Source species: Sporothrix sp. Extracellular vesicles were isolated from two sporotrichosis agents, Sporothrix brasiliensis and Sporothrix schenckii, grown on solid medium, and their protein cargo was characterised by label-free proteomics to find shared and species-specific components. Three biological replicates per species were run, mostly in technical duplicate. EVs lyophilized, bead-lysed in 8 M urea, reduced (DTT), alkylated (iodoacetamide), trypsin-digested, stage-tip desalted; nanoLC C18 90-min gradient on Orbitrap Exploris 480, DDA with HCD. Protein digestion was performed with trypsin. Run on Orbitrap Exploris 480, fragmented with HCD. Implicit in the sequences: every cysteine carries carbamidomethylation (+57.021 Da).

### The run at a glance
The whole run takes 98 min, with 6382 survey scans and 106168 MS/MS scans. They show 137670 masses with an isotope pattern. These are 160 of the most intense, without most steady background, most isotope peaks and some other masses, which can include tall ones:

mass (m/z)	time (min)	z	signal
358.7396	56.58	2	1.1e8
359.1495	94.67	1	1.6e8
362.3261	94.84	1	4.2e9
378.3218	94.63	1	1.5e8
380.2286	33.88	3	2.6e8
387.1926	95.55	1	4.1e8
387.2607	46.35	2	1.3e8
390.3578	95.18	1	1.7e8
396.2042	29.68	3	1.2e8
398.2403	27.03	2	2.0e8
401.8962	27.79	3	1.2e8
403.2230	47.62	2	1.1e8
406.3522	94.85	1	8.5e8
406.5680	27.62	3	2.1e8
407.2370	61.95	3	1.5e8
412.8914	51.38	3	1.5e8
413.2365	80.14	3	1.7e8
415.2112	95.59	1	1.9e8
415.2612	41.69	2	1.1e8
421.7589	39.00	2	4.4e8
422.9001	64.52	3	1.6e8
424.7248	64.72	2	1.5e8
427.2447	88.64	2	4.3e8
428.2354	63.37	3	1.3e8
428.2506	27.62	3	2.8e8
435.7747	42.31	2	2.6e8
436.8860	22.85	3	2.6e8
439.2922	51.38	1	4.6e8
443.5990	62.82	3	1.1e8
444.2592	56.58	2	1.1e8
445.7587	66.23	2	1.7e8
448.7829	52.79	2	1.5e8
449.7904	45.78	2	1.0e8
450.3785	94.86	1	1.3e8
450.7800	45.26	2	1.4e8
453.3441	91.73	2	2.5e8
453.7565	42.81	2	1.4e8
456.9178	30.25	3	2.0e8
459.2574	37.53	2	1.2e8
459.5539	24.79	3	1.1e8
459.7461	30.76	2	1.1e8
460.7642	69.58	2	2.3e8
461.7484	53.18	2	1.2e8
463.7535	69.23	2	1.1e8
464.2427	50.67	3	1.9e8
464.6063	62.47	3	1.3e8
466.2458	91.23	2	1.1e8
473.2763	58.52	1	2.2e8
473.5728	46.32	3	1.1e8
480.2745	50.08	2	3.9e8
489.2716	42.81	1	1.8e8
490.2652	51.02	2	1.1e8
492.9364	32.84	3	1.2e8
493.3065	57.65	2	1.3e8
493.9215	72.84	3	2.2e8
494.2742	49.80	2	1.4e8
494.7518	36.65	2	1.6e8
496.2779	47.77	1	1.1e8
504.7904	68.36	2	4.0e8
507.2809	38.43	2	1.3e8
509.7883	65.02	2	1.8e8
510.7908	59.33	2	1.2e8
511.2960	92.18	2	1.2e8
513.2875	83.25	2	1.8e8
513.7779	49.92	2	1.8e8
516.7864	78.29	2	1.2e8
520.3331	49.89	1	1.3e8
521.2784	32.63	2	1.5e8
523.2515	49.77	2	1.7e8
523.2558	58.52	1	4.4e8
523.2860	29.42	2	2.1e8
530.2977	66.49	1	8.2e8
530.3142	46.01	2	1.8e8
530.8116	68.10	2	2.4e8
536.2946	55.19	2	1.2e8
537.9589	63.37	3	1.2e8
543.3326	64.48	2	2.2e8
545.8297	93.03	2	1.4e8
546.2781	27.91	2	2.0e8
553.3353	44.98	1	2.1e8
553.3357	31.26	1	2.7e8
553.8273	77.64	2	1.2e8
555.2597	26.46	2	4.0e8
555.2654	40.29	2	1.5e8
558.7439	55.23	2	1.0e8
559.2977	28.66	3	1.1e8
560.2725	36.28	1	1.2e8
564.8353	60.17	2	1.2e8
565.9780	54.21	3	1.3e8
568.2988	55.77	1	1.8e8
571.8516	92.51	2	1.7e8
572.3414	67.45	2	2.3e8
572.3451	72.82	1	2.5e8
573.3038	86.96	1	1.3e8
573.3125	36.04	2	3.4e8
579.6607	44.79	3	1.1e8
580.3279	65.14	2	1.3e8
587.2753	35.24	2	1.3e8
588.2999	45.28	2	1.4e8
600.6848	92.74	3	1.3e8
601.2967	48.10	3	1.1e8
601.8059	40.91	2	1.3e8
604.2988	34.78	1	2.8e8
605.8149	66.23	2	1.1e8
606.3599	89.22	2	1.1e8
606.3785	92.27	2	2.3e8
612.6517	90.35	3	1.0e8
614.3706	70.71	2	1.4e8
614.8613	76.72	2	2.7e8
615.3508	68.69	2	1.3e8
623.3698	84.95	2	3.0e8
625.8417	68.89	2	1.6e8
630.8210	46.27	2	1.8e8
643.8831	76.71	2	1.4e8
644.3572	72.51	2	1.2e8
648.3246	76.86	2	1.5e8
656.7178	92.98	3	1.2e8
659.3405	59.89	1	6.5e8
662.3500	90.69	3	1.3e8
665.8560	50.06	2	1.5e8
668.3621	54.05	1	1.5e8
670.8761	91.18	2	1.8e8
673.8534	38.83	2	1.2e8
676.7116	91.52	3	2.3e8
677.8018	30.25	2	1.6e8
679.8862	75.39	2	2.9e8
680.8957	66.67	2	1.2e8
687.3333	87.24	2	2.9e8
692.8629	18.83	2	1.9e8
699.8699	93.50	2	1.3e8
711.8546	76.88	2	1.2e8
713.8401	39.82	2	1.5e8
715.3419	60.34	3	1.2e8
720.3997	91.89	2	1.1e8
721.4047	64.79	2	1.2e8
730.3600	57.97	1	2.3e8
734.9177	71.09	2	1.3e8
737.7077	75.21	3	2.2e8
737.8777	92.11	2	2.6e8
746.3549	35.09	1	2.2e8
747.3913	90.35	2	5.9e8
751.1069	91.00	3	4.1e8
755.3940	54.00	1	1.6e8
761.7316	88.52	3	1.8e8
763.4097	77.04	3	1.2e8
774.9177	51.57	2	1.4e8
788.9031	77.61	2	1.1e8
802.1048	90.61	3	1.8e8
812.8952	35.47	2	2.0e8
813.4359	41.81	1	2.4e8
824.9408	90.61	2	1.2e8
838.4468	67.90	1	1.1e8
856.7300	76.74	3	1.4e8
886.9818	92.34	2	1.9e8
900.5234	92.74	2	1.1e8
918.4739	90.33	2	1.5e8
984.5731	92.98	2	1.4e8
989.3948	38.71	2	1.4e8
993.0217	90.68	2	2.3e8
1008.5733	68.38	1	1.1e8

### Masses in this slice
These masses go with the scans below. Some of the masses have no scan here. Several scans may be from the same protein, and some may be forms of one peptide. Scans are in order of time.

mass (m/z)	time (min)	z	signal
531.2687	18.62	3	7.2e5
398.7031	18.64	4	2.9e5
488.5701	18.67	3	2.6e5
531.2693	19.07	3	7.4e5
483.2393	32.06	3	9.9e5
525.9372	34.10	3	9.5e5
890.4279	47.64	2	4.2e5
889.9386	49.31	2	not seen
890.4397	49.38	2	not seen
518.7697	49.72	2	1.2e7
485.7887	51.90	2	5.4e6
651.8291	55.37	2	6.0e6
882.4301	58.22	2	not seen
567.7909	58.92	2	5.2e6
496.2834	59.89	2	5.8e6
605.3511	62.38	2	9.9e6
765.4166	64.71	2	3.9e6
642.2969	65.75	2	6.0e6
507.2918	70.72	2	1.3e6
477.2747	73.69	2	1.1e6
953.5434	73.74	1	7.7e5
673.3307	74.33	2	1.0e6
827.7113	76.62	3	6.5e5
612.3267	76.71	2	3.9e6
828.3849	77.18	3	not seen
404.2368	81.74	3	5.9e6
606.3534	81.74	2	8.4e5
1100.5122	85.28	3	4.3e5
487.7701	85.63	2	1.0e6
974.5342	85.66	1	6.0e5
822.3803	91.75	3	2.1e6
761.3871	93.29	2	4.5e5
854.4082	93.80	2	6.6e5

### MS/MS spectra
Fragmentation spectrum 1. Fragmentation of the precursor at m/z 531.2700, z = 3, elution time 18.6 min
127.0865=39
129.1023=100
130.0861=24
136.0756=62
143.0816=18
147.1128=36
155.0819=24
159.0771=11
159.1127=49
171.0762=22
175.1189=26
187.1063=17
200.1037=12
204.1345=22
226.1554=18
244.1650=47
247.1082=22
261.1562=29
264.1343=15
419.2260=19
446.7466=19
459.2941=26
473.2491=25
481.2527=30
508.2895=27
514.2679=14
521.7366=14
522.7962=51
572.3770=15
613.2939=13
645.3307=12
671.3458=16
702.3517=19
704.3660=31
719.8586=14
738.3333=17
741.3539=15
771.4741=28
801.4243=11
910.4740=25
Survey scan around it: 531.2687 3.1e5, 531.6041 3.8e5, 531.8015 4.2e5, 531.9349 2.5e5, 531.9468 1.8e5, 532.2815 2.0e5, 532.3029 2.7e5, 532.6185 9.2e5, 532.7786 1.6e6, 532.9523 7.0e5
Candidate sequences:
  KLEHYVQQM[Oxidation]SAGGK (0.90)
Peak annotations: 129.10 (y(1)-H2O), 130.09 (y(1)-NH3), 136.08 (Imm-Y), 147.11 (y(1)), 187.11 (y(2)-NH3), 204.13 (y(2)), 261.16 (y(3)), 419.23 (y(5)), 508.29 (b(4)), 671.35 (b(5))

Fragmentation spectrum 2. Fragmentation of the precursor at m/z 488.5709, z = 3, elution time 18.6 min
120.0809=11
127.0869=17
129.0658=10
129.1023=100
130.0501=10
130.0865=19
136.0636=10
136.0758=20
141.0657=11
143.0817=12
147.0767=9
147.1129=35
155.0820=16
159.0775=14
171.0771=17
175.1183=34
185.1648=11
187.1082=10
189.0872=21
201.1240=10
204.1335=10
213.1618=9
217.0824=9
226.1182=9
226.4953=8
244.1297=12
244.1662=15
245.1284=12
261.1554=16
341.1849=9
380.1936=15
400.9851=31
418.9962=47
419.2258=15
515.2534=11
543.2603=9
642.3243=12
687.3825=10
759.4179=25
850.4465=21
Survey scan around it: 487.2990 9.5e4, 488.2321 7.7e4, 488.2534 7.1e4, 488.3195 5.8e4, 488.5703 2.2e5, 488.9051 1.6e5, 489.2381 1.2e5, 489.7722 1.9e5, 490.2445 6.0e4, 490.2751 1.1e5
Against scan 1, this peptide measures about 128.10 Da lighter. The peaks in common include that scan's y(1), y(2), y(3) and y(5). Shifted by that mass: scan 1's b(4) to 380.19 (b(3) here), b(5) to 543.26 (b(4) here).
Candidate sequences:
  LEHYVQQM[Oxidation]SAGGK (0.99)
Peak annotations: 129.10 (y(1)-H2O), 130.09 (y(1)-NH3), 136.08 (Imm-Y), 147.11 (y(1)), 187.11 (y(2)-NH3), 204.13 (y(2)), 244.13 (y(3)-NH3), 261.16 (y(3)), 380.19 (b(3)), 419.23 (y(5)), 543.26 (b(4)), 642.32 (b(5))

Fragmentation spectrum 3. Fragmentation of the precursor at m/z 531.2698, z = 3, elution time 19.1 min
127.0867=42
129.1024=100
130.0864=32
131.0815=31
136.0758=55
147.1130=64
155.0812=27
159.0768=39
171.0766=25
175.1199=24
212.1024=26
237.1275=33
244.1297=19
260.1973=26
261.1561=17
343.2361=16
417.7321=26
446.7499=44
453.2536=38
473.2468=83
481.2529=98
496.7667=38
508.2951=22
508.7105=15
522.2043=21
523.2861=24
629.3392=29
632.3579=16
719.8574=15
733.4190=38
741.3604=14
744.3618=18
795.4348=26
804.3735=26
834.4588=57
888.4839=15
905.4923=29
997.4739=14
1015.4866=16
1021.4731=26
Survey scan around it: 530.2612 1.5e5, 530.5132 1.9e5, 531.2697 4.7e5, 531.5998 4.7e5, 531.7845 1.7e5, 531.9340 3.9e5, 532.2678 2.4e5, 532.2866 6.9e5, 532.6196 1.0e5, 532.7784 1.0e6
The same precursor as scan 1. Shared peaks include scan 1's b(4), y(1) and y(3).
Candidate sequences:
  KLEHYVQQM[Oxidation]SAGGK (0.60)
  something unlisted (0.40)
Peak annotations: 129.10 (y(1)-H2O), 130.09 (y(1)-NH3), 131.08 (y(3)^2), 136.08 (Imm-Y), 147.11 (y(1)), 244.13 (y(3)-NH3), 261.16 (y(3)), 343.24 (a(3)), 508.30 (b(4)), 804.37 (y(8)-H2O)

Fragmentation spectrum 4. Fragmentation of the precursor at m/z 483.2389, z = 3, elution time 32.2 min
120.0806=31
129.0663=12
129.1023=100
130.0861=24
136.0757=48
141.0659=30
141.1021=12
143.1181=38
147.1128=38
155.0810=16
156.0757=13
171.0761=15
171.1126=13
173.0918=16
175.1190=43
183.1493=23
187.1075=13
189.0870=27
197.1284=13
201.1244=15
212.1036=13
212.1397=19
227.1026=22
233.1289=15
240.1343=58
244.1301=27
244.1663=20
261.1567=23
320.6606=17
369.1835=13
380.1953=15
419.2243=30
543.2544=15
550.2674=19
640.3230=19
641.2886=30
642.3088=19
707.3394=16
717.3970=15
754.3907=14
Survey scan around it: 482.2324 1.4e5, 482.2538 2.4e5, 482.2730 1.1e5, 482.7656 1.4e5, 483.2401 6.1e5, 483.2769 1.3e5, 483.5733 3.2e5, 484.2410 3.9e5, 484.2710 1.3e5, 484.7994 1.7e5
Against scan 2, the neutral mass is about 16.00 Da lighter. Shared peaks include that scan's b(3), b(4), y(1), y(3) and y(5).
Candidate sequences:
  LEHYVQQMSAGGK (0.99)
Peak annotations: 129.10 (y(1)-H2O), 130.09 (y(1)-NH3), 136.08 (Imm-Y), 147.11 (y(1)), 187.11 (y(2)-NH3), 244.13 (y(3)-NH3), 261.16 (y(3)), 380.20 (b(3)), 419.22 (y(5)), 543.25 (b(4)), 550.27 (y(6))

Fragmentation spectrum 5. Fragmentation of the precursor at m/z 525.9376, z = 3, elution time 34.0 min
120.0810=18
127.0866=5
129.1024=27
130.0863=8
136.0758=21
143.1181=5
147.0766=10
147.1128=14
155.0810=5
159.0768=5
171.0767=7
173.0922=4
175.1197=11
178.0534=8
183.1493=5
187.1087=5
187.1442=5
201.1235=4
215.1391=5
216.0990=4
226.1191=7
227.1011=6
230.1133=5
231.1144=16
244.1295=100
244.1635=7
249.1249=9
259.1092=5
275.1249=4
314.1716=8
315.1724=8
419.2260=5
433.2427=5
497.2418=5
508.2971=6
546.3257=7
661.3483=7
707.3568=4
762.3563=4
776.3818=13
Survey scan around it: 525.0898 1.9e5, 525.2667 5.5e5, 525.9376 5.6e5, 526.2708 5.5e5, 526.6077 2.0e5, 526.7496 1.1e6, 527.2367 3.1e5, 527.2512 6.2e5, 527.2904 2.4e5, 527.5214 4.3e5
Against scan 1, this peptide measures about 16.00 Da lighter. Recurring here: that scan's b(4), y(1) and y(5).
Candidate sequences:
  KLEHYVQQMSAGGK (0.60)
  something unlisted (0.40)
Peak annotations: 129.10 (y(1)-H2O), 130.09 (y(1)-NH3), 136.08 (Imm-Y), 147.11 (y(1)), 159.08 (int(SA)), 187.11 (y(2)-NH3), 216.10 (int(SAG)), 244.13 (y(3)-NH3), 315.17 (y(4)-NH3), 419.23 (y(5)), 508.30 (b(4))

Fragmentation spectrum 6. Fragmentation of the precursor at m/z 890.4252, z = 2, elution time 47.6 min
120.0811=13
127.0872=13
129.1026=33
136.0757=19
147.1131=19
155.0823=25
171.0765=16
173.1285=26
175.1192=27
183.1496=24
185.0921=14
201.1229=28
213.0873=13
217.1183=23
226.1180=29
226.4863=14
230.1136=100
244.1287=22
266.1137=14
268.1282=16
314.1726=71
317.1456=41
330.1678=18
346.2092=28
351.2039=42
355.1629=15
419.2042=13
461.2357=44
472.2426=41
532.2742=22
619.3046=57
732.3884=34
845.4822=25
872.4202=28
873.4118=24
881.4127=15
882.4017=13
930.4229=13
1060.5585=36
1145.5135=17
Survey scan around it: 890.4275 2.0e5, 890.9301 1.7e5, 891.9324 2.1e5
Candidate sequences:
  SLEM[Oxidation]NESQIISAN[Deamidated]GAAK (0.99)
Peak annotations: 129.10 (y(1)-H2O), 147.11 (y(1)), 173.13 (a(2)), 201.12 (b(2)), 330.17 (b(3)), 346.21 (y(4)), 461.24 (y(5)), 532.27 (y(6)), 619.30 (y(7)), 732.39 (y(8)), 845.48 (y(9)), 881.41 (precursor-H2O^2), 1060.56 (y(11))

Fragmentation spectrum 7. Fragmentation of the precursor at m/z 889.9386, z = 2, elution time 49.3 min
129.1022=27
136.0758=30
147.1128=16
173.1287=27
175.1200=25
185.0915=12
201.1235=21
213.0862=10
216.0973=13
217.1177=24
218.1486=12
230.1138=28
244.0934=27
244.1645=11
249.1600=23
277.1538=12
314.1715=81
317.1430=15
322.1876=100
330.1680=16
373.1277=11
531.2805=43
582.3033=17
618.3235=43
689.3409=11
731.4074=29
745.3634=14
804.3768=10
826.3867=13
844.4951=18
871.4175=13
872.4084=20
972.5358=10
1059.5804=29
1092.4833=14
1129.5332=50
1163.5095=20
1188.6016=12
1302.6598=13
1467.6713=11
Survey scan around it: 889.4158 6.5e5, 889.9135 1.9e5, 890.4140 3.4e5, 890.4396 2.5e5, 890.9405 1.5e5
Relative to scan 6, this peptide measures about 0.97 Da lighter. The peaks in common include that scan's b(2), b(3) and y(1). Moved by the same mass: that scan's y(7) to 618.32, y(8) to 731.41, y(9) to 844.50, y(11) to 1059.58.
Candidate sequences:
  SLEM[Oxidation]NESQIISANGAAK (0.99)
Peak annotations: 129.10 (y(1)-H2O), 147.11 (y(1)), 173.13 (a(2)), 201.12 (b(2)), 218.15 (y(2)), 330.17 (b(3)), 531.28 (y(6)), 618.32 (y(7)), 731.41 (y(8)), 844.50 (y(9)), 972.54 (y(10)), 1059.58 (y(11)), 1188.60 (y(12)), 1302.66 (y(13))

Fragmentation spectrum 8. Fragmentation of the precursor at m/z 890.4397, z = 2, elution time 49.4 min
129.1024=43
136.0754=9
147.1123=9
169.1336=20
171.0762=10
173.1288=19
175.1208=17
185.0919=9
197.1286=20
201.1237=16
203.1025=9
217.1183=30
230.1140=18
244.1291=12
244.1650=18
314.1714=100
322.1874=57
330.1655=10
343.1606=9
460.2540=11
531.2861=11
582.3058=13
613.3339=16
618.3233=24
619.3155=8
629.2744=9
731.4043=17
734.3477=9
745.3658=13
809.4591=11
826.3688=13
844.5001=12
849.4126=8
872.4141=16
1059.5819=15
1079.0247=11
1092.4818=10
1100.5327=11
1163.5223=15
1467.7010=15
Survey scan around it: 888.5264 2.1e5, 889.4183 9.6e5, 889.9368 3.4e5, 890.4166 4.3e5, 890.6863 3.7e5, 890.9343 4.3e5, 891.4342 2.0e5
Candidate sequences:
  SLEM[Oxidation]NESQIISANGAAK picked at isotope +1 (0.98)
Peak annotations: 129.10 (y(1)-H2O), 147.11 (y(1)), 173.13 (a(2)), 201.12 (b(2)), 330.17 (b(3)), 460.25 (y(5)), 531.29 (y(6)), 618.32 (y(7)), 731.40 (y(8)), 844.50 (y(9)), 1059.58 (y(11))

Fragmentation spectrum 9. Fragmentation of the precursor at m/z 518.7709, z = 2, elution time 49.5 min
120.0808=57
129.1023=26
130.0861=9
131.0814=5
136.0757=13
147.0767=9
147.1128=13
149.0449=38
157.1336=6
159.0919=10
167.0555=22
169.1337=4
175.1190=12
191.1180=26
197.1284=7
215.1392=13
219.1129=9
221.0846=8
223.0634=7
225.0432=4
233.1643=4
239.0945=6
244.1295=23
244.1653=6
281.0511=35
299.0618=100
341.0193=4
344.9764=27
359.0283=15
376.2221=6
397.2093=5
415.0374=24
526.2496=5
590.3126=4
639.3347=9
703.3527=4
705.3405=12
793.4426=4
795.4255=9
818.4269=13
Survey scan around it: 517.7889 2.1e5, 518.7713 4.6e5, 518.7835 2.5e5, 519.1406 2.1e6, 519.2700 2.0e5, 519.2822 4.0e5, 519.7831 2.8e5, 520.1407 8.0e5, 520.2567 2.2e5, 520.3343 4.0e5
Candidate sequences:
  AFLDDVTQK (0.99)
Peak annotations: 120.08 (Imm-F), 129.10 (y(1)-H2O), 130.09 (y(1)-NH3), 147.11 (y(1)), 191.12 (a(2)), 219.11 (b(2)), 376.22 (y(3)), 590.31 (y(5)), 705.34 (y(6)), 818.43 (y(7))

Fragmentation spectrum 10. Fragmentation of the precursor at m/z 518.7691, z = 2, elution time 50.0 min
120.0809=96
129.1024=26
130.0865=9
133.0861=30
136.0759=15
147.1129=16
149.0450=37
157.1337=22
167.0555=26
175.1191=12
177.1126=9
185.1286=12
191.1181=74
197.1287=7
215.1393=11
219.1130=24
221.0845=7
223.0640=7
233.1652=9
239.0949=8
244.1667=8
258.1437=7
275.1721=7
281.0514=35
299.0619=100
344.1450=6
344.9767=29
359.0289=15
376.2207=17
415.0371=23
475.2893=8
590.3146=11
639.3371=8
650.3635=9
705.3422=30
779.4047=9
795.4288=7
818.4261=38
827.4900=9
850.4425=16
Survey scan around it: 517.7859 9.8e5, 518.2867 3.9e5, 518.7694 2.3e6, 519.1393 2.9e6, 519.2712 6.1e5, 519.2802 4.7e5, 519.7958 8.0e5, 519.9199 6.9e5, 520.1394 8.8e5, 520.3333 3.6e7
Same precursor as scan 9. Shared peaks include scan 9's b(2), y(1), y(3), y(5), y(6) and y(7).
Candidate sequences:
  AFLDDVTQK (0.99)
Peak annotations: 120.08 (Imm-F), 129.10 (y(1)-H2O), 130.09 (y(1)-NH3), 147.11 (y(1)), 191.12 (a(2)), 219.11 (b(2)), 258.14 (y(2)-NH3), 275.17 (y(2)), 344.15 (int(LDD)), 376.22 (y(3)), 475.29 (y(4)), 590.31 (y(5)), 705.34 (y(6)), 818.43 (y(7))

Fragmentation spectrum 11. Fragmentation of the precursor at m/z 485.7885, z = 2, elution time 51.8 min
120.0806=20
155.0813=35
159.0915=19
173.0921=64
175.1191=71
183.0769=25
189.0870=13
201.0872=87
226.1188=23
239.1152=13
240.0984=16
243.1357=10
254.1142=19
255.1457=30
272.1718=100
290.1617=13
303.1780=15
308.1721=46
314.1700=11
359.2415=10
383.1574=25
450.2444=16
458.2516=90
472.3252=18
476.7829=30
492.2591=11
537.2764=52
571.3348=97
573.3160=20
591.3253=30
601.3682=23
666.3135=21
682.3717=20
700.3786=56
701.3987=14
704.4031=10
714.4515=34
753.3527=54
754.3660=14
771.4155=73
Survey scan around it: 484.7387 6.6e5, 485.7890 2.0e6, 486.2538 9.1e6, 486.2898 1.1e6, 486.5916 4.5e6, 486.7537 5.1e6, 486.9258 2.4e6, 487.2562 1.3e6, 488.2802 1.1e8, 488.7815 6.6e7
Candidate sequences:
  QQLELLAR (0.99)
Peak annotations: 175.12 (y(1)), 239.12 (b(2)-H2O), 240.10 (b(2)-NH3), 359.24 (y(3)), 472.33 (y(4)), 476.78 (precursor-H2O^2), 601.37 (y(5)), 714.45 (y(6))
Probably mixed in: EAAELWPR/2 at m/z 486.25, with 201.09 (b(2)), 272.17 (y(2)), 458.25 (y(3)), 571.33 (y(4)), 700.38 (y(5)), 771.42 (y(6))

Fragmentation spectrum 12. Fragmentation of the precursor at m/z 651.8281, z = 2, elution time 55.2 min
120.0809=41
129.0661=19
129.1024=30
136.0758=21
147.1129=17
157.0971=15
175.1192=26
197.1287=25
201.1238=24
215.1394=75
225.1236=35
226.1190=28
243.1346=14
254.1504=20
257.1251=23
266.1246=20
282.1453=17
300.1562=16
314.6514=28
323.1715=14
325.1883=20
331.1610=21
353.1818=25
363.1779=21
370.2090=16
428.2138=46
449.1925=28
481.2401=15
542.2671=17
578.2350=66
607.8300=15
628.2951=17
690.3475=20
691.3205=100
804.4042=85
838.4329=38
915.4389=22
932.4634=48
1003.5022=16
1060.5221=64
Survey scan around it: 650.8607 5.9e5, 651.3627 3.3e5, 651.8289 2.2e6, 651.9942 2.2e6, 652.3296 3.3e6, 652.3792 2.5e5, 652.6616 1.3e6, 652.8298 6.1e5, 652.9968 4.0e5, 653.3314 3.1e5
Candidate sequences:
  ELGAQLIENCR (0.99)
Peak annotations: 129.07 (int(GA)), 175.12 (y(1)), 215.14 (a(2)), 225.12 (b(2)-H2O), 243.13 (b(2)), 257.13 (int(GAQ)), 282.15 (b(3)-H2O), 300.16 (b(3)), 353.18 (b(4)-H2O), 370.21 (int(LGAQ)), 449.19 (y(3)), 481.24 (b(5)-H2O), 578.24 (y(4)), 691.32 (y(5)), 804.40 (y(6)), 915.44 (y(7)-NH3), 932.46 (y(7)), 1003.50 (y(8)), 1060.52 (y(9))

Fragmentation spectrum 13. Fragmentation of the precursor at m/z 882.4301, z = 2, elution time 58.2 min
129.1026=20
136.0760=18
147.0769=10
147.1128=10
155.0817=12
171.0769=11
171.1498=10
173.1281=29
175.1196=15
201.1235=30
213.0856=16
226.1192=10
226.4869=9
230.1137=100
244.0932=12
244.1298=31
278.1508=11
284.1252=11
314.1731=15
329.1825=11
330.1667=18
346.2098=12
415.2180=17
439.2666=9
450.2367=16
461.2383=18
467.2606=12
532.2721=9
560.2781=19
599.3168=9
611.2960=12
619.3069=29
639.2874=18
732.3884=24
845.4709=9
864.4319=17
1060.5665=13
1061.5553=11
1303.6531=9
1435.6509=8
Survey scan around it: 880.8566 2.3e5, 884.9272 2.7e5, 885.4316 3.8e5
Compared with scan 6, this peptide measures about 15.99 Da lighter. The peaks in common include that scan's y(1), y(4), y(5), y(6), y(7), y(8), y(9) and y(11).
Candidate sequences:
  SLEMNESQIISAN[Deamidated]GAAK (0.99)
Peak annotations: 129.10 (y(1)-H2O), 147.11 (y(1)), 173.13 (a(2)), 201.12 (b(2)), 244.09 (int(AN[Deamidated]G)), 329.18 (y(4)-NH3), 330.17 (b(3)), 346.21 (y(4)), 461.24 (y(5)), 532.27 (y(6)), 619.31 (y(7)), 732.39 (y(8)), 845.47 (y(9)), 1060.57 (y(11)), 1303.65 (y(13))

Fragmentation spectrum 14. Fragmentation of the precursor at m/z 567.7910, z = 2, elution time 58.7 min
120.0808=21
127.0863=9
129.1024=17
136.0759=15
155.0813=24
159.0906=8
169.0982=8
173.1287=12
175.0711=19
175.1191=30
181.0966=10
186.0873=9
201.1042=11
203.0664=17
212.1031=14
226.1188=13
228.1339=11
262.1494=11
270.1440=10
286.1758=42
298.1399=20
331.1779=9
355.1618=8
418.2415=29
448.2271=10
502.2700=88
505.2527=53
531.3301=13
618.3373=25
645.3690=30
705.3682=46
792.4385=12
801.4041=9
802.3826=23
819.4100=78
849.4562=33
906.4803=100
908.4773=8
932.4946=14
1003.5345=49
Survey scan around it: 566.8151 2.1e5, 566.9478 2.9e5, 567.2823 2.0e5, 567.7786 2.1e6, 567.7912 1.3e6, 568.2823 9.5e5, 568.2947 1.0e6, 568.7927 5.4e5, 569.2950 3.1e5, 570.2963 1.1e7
Candidate sequences:
  MPGGFNITAAR (0.99)
Peak annotations: 120.08 (Imm-F), 127.09 (int(PG-CO)), 155.08 (int(PG)), 175.12 (y(1)), 201.10 (a(2)), 212.10 (int(PGG)), 228.13 (int(NI)), 286.18 (int(ITA)), 418.24 (y(4)), 502.27 (y(10)^2), 531.33 (y(5)), 645.37 (y(6)), 792.44 (y(7)), 849.46 (y(8)), 906.48 (y(9)), 1003.53 (y(10))
Probably mixed in: DSLNSLGWSR/2 at m/z 567.78, with 203.07 (b(2)), 262.15 (y(2)), 505.25 (y(4)), 618.34 (y(5)), 705.37 (y(6)), 819.41 (y(7)), 932.49 (y(8))

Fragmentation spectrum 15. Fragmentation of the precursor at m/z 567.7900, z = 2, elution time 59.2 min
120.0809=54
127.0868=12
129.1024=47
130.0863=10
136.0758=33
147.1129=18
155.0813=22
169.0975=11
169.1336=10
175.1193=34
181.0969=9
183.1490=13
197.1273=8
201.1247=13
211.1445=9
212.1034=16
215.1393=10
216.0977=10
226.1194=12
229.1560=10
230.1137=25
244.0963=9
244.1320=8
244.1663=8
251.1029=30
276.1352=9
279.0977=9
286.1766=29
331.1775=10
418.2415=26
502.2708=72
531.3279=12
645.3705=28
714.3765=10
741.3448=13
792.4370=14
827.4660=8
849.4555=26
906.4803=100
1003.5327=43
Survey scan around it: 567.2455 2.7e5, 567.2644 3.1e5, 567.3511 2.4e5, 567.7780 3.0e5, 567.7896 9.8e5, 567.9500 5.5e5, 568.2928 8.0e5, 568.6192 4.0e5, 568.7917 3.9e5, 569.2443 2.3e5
The same precursor as scan 14. Shared peaks include that scan's y(4), y(5), y(6), y(7), y(8), y(9), y(10) and y(10)^2.
Candidate sequences:
  MPGGFNITAAR (0.99)
Peak annotations: 120.08 (Imm-F), 127.09 (int(PG-CO)), 155.08 (int(PG)), 175.12 (y(1)), 197.13 (int(IT-H2O)), 212.10 (int(PGG)), 215.14 (int(IT)), 226.12 (int(TAA-H2O)), 244.13 (int(TAA)), 286.18 (int(ITA)), 418.24 (y(4)), 502.27 (y(10)^2), 531.33 (y(5)), 645.37 (y(6)), 792.44 (y(7)), 849.46 (y(8)), 906.48 (y(9)), 1003.53 (y(10))

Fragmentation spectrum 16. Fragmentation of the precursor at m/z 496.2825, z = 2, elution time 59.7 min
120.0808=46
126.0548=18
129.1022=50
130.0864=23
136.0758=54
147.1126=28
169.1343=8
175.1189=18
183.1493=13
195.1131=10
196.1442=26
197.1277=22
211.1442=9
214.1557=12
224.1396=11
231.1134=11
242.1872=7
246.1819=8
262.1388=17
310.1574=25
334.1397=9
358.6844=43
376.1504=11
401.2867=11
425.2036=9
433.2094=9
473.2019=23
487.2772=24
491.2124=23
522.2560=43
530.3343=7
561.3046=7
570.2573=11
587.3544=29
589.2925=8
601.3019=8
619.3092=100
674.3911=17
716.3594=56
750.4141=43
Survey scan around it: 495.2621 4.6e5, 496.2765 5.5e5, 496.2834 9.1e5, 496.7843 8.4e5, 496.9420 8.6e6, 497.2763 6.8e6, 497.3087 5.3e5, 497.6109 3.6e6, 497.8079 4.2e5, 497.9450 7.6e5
Candidate sequences:
  QLYGELLR (0.99)
Peak annotations: 136.08 (Imm-Y), 175.12 (y(1)), 214.16 (a(2)), 224.14 (b(2)-H2O), 401.29 (y(3)), 487.28 (precursor-H2O^2), 530.33 (y(4)), 587.35 (y(5)), 750.41 (y(6))

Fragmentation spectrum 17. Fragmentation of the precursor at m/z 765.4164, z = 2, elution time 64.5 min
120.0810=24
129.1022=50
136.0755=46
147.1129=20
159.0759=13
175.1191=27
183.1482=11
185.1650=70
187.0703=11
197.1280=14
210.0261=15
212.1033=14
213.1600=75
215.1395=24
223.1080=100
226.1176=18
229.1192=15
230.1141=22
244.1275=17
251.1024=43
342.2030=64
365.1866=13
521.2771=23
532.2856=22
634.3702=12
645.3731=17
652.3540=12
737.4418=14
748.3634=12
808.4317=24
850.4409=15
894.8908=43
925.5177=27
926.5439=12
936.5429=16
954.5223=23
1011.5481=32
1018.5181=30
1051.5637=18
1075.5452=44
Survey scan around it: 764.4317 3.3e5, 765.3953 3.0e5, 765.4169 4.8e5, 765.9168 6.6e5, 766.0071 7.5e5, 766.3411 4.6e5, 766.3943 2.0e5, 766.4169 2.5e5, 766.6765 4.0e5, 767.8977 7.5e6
Candidate sequences:
  IVEIGPADTLGVM[Oxidation]AK (0.99)
Peak annotations: 129.10 (y(1)-H2O), 147.11 (y(1)), 185.17 (a(2)), 213.16 (b(2)), 226.12 (int(GPA)), 342.20 (b(3)), 365.19 (y(3)), 521.28 (y(5)), 850.44 (y(8)), 954.52 (y(10)-CH4SO), 1011.55 (y(11)-CH4SO), 1018.52 (y(10)), 1075.55 (y(11))

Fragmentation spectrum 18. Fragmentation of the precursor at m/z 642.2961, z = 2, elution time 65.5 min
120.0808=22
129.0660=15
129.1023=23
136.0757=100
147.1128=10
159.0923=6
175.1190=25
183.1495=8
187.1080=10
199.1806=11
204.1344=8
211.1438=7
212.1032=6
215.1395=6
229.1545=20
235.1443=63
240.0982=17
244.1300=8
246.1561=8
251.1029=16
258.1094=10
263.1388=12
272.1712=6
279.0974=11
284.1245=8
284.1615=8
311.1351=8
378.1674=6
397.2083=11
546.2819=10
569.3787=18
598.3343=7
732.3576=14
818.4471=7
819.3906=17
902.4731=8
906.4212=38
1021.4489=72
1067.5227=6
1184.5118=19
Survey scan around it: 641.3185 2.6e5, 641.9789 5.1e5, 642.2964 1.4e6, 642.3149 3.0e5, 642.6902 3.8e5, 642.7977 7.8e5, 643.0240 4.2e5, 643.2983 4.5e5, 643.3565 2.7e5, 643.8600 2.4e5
Candidate sequences:
  VYDSSWNWAR (0.99)
Peak annotations: 136.08 (Imm-Y), 159.09 (Imm-W), 175.12 (y(1)), 235.14 (a(2)), 246.16 (y(2)), 251.10 (int(YD-CO)), 263.14 (b(2)), 279.10 (int(YD)), 378.17 (b(3)), 546.28 (y(4)), 732.36 (y(5)), 819.39 (y(6)), 906.42 (y(7)), 1021.45 (y(8)), 1184.51 (y(9))

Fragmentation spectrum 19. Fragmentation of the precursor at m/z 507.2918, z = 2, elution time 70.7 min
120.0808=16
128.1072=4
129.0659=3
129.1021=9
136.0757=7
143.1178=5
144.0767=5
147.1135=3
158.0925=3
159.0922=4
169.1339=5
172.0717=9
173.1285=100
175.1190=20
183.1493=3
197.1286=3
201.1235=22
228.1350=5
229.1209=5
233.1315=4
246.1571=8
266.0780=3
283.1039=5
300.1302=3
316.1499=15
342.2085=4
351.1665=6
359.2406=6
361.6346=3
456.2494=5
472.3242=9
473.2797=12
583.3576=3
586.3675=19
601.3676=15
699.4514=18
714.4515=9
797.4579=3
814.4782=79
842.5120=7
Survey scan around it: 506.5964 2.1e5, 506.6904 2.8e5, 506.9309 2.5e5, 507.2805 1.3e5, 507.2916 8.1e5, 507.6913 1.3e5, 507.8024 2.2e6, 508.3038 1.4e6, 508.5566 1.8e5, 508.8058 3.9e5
Relative to scan 11, the neutral mass is about 43.01 Da heavier. The peaks in common include scan 11's y(1), y(3), y(4), y(5) and y(6).
Candidate sequences:
  [Carbamyl]-QQLELLAR (0.90)
Peak annotations: 144.08 (a(1)), 158.09 (y(1)-NH3), 172.07 (b(1)), 175.12 (y(1)), 246.16 (y(2)), 283.10 (b(2)-NH3), 300.13 (b(2)), 359.24 (y(3)), 472.32 (y(4)), 583.36 (y(5)-H2O), 601.37 (y(5)), 714.45 (y(6)), 842.51 (y(7))

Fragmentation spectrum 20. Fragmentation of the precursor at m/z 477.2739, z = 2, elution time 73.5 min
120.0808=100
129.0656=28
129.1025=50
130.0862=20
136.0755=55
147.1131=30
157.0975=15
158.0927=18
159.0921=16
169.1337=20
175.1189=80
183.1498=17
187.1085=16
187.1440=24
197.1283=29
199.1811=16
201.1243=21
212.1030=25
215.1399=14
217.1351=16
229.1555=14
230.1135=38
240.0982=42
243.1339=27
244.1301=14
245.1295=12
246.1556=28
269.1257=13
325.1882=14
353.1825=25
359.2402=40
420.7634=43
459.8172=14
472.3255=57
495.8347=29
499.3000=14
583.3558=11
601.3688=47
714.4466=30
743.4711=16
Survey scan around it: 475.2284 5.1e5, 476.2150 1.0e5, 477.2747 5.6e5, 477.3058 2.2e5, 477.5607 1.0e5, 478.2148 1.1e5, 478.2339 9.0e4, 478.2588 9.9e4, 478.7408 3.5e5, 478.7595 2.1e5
Compared with scan 11, the neutral mass is about 17.03 Da lighter. The peaks in common include scan 11's y(1), y(3), y(4), y(5) and y(6).
Candidate sequences:
  [Gln->pyro-Glu]-QQLELLAR (0.99)
Peak annotations: 158.09 (y(1)-NH3), 175.12 (y(1)), 212.10 (a(2)), 240.10 (b(2)), 246.16 (y(2)), 325.19 (a(3)), 353.18 (b(3)), 359.24 (y(3)), 472.33 (y(4)), 583.36 (y(5)-H2O), 601.37 (y(5)), 714.45 (y(6))

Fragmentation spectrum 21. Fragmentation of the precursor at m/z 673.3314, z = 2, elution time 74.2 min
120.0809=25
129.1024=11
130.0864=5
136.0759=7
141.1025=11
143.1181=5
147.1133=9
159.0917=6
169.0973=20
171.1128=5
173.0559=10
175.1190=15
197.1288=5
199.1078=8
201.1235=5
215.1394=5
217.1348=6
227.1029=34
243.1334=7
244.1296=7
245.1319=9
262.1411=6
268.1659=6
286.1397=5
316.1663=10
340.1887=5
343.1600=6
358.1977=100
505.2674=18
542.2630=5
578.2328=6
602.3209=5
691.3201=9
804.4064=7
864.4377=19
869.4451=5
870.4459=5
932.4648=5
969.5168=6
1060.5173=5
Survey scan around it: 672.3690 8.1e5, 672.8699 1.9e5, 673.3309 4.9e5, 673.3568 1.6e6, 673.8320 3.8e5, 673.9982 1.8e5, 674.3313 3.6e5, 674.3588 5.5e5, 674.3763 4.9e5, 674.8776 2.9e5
Against scan 12, the neutral mass is about 43.01 Da heavier. Shared peaks include that scan's y(1), y(4), y(5), y(6), y(7) and y(9). Moved by the same mass: scan 12's b(2) to 286.14, b(3) to 343.16.
Candidate sequences:
  [Carbamyl]-ELGAQLIENCR (0.90)
Peak annotations: 173.06 (b(1)), 175.12 (y(1)), 286.14 (b(2)), 343.16 (b(3)), 542.26 (b(5)), 578.23 (y(4)), 691.32 (y(5)), 804.41 (y(6)), 932.46 (y(7)), 1060.52 (y(9))

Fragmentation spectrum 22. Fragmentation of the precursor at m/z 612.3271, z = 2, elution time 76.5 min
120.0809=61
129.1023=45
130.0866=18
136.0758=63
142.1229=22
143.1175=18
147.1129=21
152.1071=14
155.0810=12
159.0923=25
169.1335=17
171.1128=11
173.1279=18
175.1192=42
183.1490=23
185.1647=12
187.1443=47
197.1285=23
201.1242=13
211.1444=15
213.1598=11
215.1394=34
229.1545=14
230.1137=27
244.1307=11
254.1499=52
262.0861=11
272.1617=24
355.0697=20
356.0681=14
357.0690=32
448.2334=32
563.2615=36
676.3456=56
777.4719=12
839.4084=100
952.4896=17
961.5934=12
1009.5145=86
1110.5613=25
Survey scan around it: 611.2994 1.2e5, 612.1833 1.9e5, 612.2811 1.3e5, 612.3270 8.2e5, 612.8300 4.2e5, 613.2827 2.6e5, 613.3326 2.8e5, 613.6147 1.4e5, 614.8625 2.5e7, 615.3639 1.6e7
Candidate sequences:
  LTGLYLDCLR (0.99)
Peak annotations: 136.08 (Imm-Y), 143.12 (int(GL-CO)), 171.11 (int(GL)), 175.12 (y(1)), 187.14 (a(2)), 197.13 (b(2)-H2O), 215.14 (b(2)), 254.15 (b(3)-H2O), 272.16 (b(3)), 448.23 (y(3)), 563.26 (y(4)), 676.35 (y(5)), 839.41 (y(6)), 952.49 (y(7)), 1009.51 (y(8)), 1110.56 (y(9))

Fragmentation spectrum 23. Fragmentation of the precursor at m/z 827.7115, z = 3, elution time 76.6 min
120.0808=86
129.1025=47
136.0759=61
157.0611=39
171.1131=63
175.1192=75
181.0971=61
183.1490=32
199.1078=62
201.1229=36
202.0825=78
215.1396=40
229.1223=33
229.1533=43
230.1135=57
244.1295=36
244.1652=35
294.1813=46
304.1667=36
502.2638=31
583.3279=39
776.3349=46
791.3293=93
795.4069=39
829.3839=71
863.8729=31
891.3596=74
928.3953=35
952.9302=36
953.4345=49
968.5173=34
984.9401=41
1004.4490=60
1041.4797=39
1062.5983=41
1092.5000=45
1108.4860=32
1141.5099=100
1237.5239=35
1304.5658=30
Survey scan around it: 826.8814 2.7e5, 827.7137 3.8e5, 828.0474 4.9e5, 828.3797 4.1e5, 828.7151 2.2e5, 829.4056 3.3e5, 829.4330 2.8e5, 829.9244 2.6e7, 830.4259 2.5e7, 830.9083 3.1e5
Candidate sequences:
  SNPTLLEFM[Oxidation]QYHIDNCPTER (0.99)
Peak annotations: 120.08 (Imm-F), 136.08 (Imm-Y), 171.11 (int(PT-CO)), 175.12 (y(1)), 181.10 (int(PT-H2O)), 199.11 (int(PT)), 202.08 (b(2)), 215.14 (int(TL)), 304.17 (y(2)), 502.26 (y(4)), 776.33 (y(6)), 863.87 (y(13)^2), 891.36 (y(7)), 928.40 (y(14)^2), 952.93 (y(15)-CH4SO^2), 953.43 (y(15)-CH4SO^2 iso1), 984.94 (y(15)^2), 1004.45 (y(8)), 1041.48 (y(16)^2), 1141.51 (y(9)), 1304.57 (y(10))

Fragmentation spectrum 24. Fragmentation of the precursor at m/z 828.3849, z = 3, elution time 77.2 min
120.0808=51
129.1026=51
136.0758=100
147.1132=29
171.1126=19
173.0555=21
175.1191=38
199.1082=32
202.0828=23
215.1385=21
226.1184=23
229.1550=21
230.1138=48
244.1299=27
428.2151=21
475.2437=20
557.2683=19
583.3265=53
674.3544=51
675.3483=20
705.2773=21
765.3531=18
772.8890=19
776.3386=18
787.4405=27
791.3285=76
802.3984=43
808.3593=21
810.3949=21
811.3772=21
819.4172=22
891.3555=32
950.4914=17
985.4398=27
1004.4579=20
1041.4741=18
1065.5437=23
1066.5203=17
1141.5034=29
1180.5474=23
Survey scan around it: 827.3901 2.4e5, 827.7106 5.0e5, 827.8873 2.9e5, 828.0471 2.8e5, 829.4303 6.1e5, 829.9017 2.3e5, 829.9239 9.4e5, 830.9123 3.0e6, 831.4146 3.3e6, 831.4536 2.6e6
Candidate sequences:
  SNPTLLEFM[Oxidation]QYHIDNCPTER picked at isotope +2 (0.90)
Peak annotations: 120.08 (Imm-F), 136.08 (Imm-Y), 175.12 (y(1)), 202.08 (b(2)), 776.34 (y(6)), 891.36 (y(7)), 1004.46 (y(8)), 1041.47 (y(16)^2), 1141.50 (y(9))

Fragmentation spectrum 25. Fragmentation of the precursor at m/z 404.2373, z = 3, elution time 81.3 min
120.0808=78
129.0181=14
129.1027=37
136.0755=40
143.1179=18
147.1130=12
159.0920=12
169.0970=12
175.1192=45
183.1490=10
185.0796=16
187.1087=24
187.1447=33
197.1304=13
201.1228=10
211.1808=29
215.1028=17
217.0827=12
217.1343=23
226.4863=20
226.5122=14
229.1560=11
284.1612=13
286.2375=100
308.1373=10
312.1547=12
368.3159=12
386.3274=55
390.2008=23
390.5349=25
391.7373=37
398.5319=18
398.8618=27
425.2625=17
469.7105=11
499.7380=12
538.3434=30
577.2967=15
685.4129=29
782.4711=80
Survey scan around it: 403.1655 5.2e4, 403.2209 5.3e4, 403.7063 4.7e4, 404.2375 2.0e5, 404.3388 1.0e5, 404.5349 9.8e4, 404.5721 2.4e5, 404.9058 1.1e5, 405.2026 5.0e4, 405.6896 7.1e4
Candidate sequences:
  VDTIPFLHLR (0.99)
Peak annotations: 120.08 (Imm-F), 175.12 (y(1)), 187.11 (a(2)), 215.10 (b(2)), 391.74 (y(6)^2), 425.26 (y(3)), 538.34 (y(4)), 685.41 (y(5)), 782.47 (y(6))

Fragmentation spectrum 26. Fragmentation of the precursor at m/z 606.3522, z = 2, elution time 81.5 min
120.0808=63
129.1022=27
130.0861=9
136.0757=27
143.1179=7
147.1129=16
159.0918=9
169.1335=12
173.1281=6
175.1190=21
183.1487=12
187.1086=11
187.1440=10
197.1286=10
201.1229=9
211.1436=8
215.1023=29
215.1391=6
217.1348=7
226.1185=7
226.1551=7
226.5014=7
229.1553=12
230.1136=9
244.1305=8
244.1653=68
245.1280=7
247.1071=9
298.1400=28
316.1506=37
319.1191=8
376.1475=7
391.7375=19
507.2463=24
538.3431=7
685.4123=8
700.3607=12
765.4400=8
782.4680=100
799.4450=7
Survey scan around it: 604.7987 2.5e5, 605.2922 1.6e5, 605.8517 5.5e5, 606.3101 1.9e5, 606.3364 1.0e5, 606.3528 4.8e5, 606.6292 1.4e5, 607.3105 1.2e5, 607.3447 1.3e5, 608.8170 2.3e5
Candidate sequences:
  VDTIPFLHLR picked at isotope +1 (0.99)
Peak annotations: 120.08 (Imm-F), 175.12 (y(1)), 183.15 (int(IP-CO)), 187.11 (a(2)), 187.14 (int(TI-CO)), 197.13 (int(TI-H2O)), 211.14 (int(IP)), 215.10 (b(2)), 215.14 (int(TI)), 217.13 (int(PF-CO)), 245.13 (int(PF)), 298.14 (b(3)-H2O), 316.15 (b(3)), 391.74 (y(6)^2), 538.34 (y(4)), 685.41 (y(5)), 765.44 (y(6)-NH3), 782.47 (y(6))

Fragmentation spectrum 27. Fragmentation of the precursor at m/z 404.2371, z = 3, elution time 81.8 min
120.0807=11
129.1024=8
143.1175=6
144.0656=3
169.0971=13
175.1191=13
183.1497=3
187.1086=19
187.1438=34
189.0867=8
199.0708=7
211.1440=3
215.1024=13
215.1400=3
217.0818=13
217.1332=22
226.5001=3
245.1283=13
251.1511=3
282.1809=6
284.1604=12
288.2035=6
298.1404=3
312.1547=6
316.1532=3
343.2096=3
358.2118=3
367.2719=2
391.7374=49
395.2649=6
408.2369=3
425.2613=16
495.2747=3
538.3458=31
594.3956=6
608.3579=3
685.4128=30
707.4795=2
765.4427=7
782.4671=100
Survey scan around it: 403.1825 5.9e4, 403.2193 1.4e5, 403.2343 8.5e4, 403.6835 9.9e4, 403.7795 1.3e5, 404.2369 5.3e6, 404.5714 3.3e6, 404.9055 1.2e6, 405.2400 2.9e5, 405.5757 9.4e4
The same precursor as scan 25. The peaks in common include scan 25's b(2), y(1), y(3), y(4), y(5), y(6) and y(6)^2.
Candidate sequences:
  VDTIPFLHLR (0.99)
Peak annotations: 120.08 (Imm-F), 175.12 (y(1)), 183.15 (int(IP-CO)), 187.11 (a(2)), 187.14 (int(TI-CO)), 189.09 (int(DT-CO)), 199.07 (int(DT-H2O)), 211.14 (int(IP)), 215.10 (b(2)), 215.14 (int(TI)), 217.08 (int(DT)), 217.13 (int(PF-CO)), 245.13 (int(PF)), 251.15 (int(LH)), 288.20 (y(2)), 298.14 (b(3)-H2O), 316.15 (b(3)), 343.21 (y(5)^2), 358.21 (int(IPF)), 391.74 (y(6)^2), 408.24 (y(3)-NH3), 425.26 (y(3)), 495.27 (int(PFLH)), 538.35 (y(4)), 608.36 (int(PFLHL)), 685.41 (y(5)), 765.44 (y(6)-NH3), 782.47 (y(6))

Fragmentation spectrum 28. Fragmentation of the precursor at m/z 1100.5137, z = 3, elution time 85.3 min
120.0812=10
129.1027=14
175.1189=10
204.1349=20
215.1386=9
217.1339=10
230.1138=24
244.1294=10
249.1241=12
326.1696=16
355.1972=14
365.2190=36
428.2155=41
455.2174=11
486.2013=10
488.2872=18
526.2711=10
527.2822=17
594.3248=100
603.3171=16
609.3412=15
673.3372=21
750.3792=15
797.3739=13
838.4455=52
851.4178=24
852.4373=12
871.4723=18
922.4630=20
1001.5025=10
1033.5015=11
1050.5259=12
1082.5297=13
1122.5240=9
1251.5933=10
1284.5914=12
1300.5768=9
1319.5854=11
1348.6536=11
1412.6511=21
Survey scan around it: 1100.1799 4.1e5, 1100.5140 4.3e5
Candidate sequences:
  EFGSTPEKPEDTPLDELGASM[Oxidation]QATFDGNLGK picked at isotope +2 (0.90)
Peak annotations: 120.08 (Imm-F), 129.10 (y(1)-H2O), 204.13 (y(2)), 249.12 (a(2)), 326.17 (int(PLD)), 355.20 (int(PEK)), 455.22 (int(PLDE)), 488.29 (y(5)), 603.32 (y(6)), 750.38 (y(7)), 922.46 (y(9)), 1033.50 (y(10)-NH3), 1050.53 (y(10)), 1284.59 (y(12)), 1300.58 (b(12)-H2O), 1348.65 (y(14)-CH4SO), 1412.65 (y(14))

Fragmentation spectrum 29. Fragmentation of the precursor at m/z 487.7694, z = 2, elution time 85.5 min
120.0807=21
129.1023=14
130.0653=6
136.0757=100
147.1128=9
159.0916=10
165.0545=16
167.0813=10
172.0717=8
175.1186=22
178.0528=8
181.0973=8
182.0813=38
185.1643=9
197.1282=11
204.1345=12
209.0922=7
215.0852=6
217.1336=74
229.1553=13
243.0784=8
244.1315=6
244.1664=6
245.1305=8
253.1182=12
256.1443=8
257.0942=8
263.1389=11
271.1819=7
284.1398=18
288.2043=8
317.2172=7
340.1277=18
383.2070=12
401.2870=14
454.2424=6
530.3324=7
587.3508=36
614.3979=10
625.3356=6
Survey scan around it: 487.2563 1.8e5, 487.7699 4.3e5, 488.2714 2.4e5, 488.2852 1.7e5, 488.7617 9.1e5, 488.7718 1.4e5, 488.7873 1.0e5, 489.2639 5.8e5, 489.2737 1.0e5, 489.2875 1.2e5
Against scan 16, this peptide measures about 17.03 Da lighter. Recurring here: that scan's y(1), y(3), y(4) and y(5).
Candidate sequences:
  [Gln->pyro-Glu]-QLYGELLR (0.99)
Peak annotations: 136.08 (Imm-Y), 175.12 (y(1)), 197.13 (a(2)), 288.20 (y(2)), 401.29 (y(3)), 530.33 (y(4)), 587.35 (y(5))

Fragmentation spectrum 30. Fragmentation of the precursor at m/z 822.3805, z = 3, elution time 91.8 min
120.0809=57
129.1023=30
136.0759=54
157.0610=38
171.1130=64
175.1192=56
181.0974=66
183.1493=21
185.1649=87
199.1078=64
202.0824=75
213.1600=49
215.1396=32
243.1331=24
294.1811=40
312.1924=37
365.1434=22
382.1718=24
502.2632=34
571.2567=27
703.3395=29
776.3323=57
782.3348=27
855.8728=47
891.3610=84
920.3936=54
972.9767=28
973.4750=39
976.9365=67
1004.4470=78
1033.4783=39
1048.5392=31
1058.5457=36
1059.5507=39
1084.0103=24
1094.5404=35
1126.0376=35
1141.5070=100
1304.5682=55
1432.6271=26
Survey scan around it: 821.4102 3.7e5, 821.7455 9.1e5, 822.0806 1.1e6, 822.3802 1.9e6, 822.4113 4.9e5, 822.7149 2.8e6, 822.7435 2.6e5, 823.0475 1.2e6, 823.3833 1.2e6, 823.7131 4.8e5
Relative to scan 23, the neutral mass is about 15.99 Da lighter. Recurring here: scan 23's b(2), y(1), y(4), y(6), y(7), y(8), y(9) and y(10). Shifted by that mass, divided by the ion's charge: scan 23's y(13)^2 to 855.87, y(14)^2 to 920.39, y(15)^2 to 976.94, y(16)^2 to 1033.48.
Candidate sequences:
  SNPTLLEFMQYHIDNCPTER (0.99)
Peak annotations: 120.08 (Imm-F), 136.08 (Imm-Y), 171.11 (int(PT-CO)), 175.12 (y(1)), 181.10 (int(PT-H2O)), 199.11 (int(PT)), 202.08 (b(2)), 215.14 (int(TL)), 243.13 (int(LE)), 294.18 (int(PTL-H2O)), 312.19 (int(PTL)), 382.17 (b(4)-H2O), 502.26 (y(4)), 571.26 (y(9)^2), 776.33 (y(6)), 782.33 (y(12)^2), 855.87 (y(13)^2), 891.36 (y(7)), 920.39 (y(14)^2), 976.94 (y(15)^2), 1004.45 (y(8)), 1033.48 (y(16)^2), 1084.01 (y(17)^2), 1141.51 (y(9)), 1304.57 (y(10)), 1432.63 (y(11))

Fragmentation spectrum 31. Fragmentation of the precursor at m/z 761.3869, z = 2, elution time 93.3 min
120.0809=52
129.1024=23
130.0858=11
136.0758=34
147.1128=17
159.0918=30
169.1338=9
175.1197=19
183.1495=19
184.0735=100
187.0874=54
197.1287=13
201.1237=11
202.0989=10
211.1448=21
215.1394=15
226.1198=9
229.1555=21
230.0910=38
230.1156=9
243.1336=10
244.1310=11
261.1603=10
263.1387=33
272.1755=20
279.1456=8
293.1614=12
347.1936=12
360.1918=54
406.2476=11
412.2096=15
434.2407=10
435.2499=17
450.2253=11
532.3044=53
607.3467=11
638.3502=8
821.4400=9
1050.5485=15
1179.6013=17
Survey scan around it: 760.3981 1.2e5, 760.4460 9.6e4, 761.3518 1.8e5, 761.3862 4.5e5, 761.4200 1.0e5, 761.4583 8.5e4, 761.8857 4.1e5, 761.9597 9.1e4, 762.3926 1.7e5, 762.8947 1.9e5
Candidate sequences:
  [Carbamyl]-WIETQDVFLAEK (0.90)
Peak annotations: 120.08 (Imm-F), 129.10 (y(1)-H2O), 130.09 (y(1)-NH3), 147.11 (y(1)), 159.09 (Imm-W), 202.10 (a(1)), 230.09 (b(1)), 347.19 (y(3)), 607.35 (y(5)), 821.44 (y(7)), 1050.55 (y(9)), 1179.60 (y(10))

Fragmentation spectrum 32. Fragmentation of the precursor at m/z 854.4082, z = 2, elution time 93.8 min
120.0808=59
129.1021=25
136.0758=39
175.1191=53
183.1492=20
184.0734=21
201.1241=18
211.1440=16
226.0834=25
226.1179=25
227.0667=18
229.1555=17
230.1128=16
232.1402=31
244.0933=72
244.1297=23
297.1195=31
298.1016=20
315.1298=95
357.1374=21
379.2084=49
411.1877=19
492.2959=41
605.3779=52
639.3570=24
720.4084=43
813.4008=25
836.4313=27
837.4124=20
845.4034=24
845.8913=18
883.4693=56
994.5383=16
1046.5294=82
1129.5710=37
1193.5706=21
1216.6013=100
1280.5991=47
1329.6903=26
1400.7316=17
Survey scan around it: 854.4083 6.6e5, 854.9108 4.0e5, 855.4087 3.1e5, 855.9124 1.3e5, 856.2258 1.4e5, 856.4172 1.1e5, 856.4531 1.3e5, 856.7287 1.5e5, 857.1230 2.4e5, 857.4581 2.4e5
Candidate sequences:
  QDALSM[Oxidation]YYDIIFGR (0.99)
Peak annotations: 120.08 (Imm-F), 136.08 (Imm-Y), 175.12 (y(1)), 201.12 (int(LS)), 226.08 (b(2)-H2O), 227.07 (b(2)-NH3), 232.14 (y(2)), 244.09 (b(2)), 297.12 (b(3)-H2O), 298.10 (b(3)-NH3), 315.13 (b(3)), 379.21 (y(3)), 411.19 (b(4)-NH3), 492.30 (y(4)), 605.38 (y(5)), 720.41 (y(6)), 845.40 (precursor-H2O^2), 845.89 (precursor-NH3^2), 883.47 (y(7)), 1046.53 (y(8)), 1129.57 (y(9)-CH4SO), 1193.57 (y(9)), 1216.60 (y(10)-CH4SO), 1280.60 (y(10)), 1329.69 (y(11)-CH4SO), 1400.73 (y(12)-CH4SO)

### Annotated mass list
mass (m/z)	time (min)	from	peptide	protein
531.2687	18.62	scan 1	KLEHYVQQM[Oxidation]SAGGK	Fatty acid synthase subunit alpha (A0ABP0B1I3)
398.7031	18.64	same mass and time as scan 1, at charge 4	KLEHYVQQM[Oxidation]SAGGK	Fatty acid synthase subunit alpha (A0ABP0B1I3)
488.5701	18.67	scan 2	LEHYVQQM[Oxidation]SAGGK	Fatty acid synthase subunit alpha (A0ABP0B1I3)
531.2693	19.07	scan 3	KLEHYVQQM[Oxidation]SAGGK (uncertain)	Fatty acid synthase subunit alpha (A0ABP0B1I3), if the peptide is right
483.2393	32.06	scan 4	LEHYVQQMSAGGK	Fatty acid synthase subunit alpha (A0ABP0B1I3)
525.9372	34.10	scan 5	KLEHYVQQMSAGGK (uncertain)	Fatty acid synthase subunit alpha (A0ABP0B1I3), if the peptide is right
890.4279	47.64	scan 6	SLEM[Oxidation]NESQIISAN[Deamidated]GAAK	Fatty acid synthase subunit alpha (A0ABP0B1I3)
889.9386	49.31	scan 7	SLEM[Oxidation]NESQIISANGAAK	Fatty acid synthase subunit alpha (A0ABP0B1I3)
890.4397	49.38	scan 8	SLEM[Oxidation]NESQIISANGAAK picked at isotope +1	Fatty acid synthase subunit alpha (A0ABP0B1I3)
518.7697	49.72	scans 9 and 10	AFLDDVTQK	Fatty acid synthase subunit alpha (A0ABP0B1I3)
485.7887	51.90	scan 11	QQLELLAR	Fatty acid synthase subunit alpha (A0ABP0B1I3)
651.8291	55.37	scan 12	ELGAQLIENCR	Fatty acid synthase subunit alpha (A0ABP0B1I3)
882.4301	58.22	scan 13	SLEMNESQIISAN[Deamidated]GAAK	Fatty acid synthase subunit alpha (A0ABP0B1I3)
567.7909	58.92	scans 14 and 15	MPGGFNITAAR	Fatty acid synthase subunit alpha (A0ABP0B1I3)
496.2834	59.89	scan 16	QLYGELLR	Fatty acid synthase subunit alpha (A0ABP0B1I3)
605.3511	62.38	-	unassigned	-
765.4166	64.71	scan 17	IVEIGPADTLGVM[Oxidation]AK	Fatty acid synthase subunit alpha (A0ABP0B1I3)
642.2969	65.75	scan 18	VYDSSWNWAR	Fatty acid synthase subunit alpha (A0ABP0B1I3)
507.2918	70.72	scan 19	[Carbamyl]-QQLELLAR	Fatty acid synthase subunit alpha (A0ABP0B1I3)
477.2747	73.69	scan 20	[Gln->pyro-Glu]-QQLELLAR	Fatty acid synthase subunit alpha (A0ABP0B1I3)
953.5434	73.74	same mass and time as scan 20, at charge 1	[Gln->pyro-Glu]-QQLELLAR	Fatty acid synthase subunit alpha (A0ABP0B1I3)
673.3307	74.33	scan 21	[Carbamyl]-ELGAQLIENCR	Fatty acid synthase subunit alpha (A0ABP0B1I3)
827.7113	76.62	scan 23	SNPTLLEFM[Oxidation]QYHIDNCPTER	Fatty acid synthase subunit alpha (A0ABP0B1I3)
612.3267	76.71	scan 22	LTGLYLDCLR	Fatty acid synthase subunit alpha (A0ABP0B1I3)
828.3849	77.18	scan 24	SNPTLLEFM[Oxidation]QYHIDNCPTER picked at isotope +2	Fatty acid synthase subunit alpha (A0ABP0B1I3)
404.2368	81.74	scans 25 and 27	VDTIPFLHLR	Fatty acid synthase subunit alpha (A0ABP0B1I3)
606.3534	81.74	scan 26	VDTIPFLHLR picked at isotope +1	Fatty acid synthase subunit alpha (A0ABP0B1I3)
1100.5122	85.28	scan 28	EFGSTPEKPEDTPLDELGASM[Oxidation]QATFDGNLGK picked at isotope +2	Fatty acid synthase subunit alpha (A0ABP0B1I3)
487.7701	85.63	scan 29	[Gln->pyro-Glu]-QLYGELLR	Fatty acid synthase subunit alpha (A0ABP0B1I3)
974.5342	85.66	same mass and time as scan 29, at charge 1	[Gln->pyro-Glu]-QLYGELLR	Fatty acid synthase subunit alpha (A0ABP0B1I3)
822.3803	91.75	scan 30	SNPTLLEFMQYHIDNCPTER	Fatty acid synthase subunit alpha (A0ABP0B1I3)
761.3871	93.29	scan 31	[Carbamyl]-WIETQDVFLAEK	Fatty acid synthase subunit alpha (A0ABP0B1I3)
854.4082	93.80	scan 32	QDALSM[Oxidation]YYDIIFGR	Fatty acid synthase subunit alpha (A0ABP0B1I3)

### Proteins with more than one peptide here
- Scans 1, 2, 4, 6, 7, 8, 9, 10, 11, 12, 13, 14, 15, 16, 17, 18, 19, 20, 21, 22, 23, 24, 25, 26, 27, 28, 29, 30, 31 and 32: 16 peptides of Fatty acid synthase subunit alpha (FAS1_1, A0ABP0B1I3, Sporothrix eucalyptigena). These scans cover residues 28-39, 44-58, 191-221, 235-245, 283-291, 336-343, 396-419, 438-457, 466-476, 516-529, 566-590, 605-614 and 627-636 of its 1862 residues. Scans 3 and 5 may belong here too.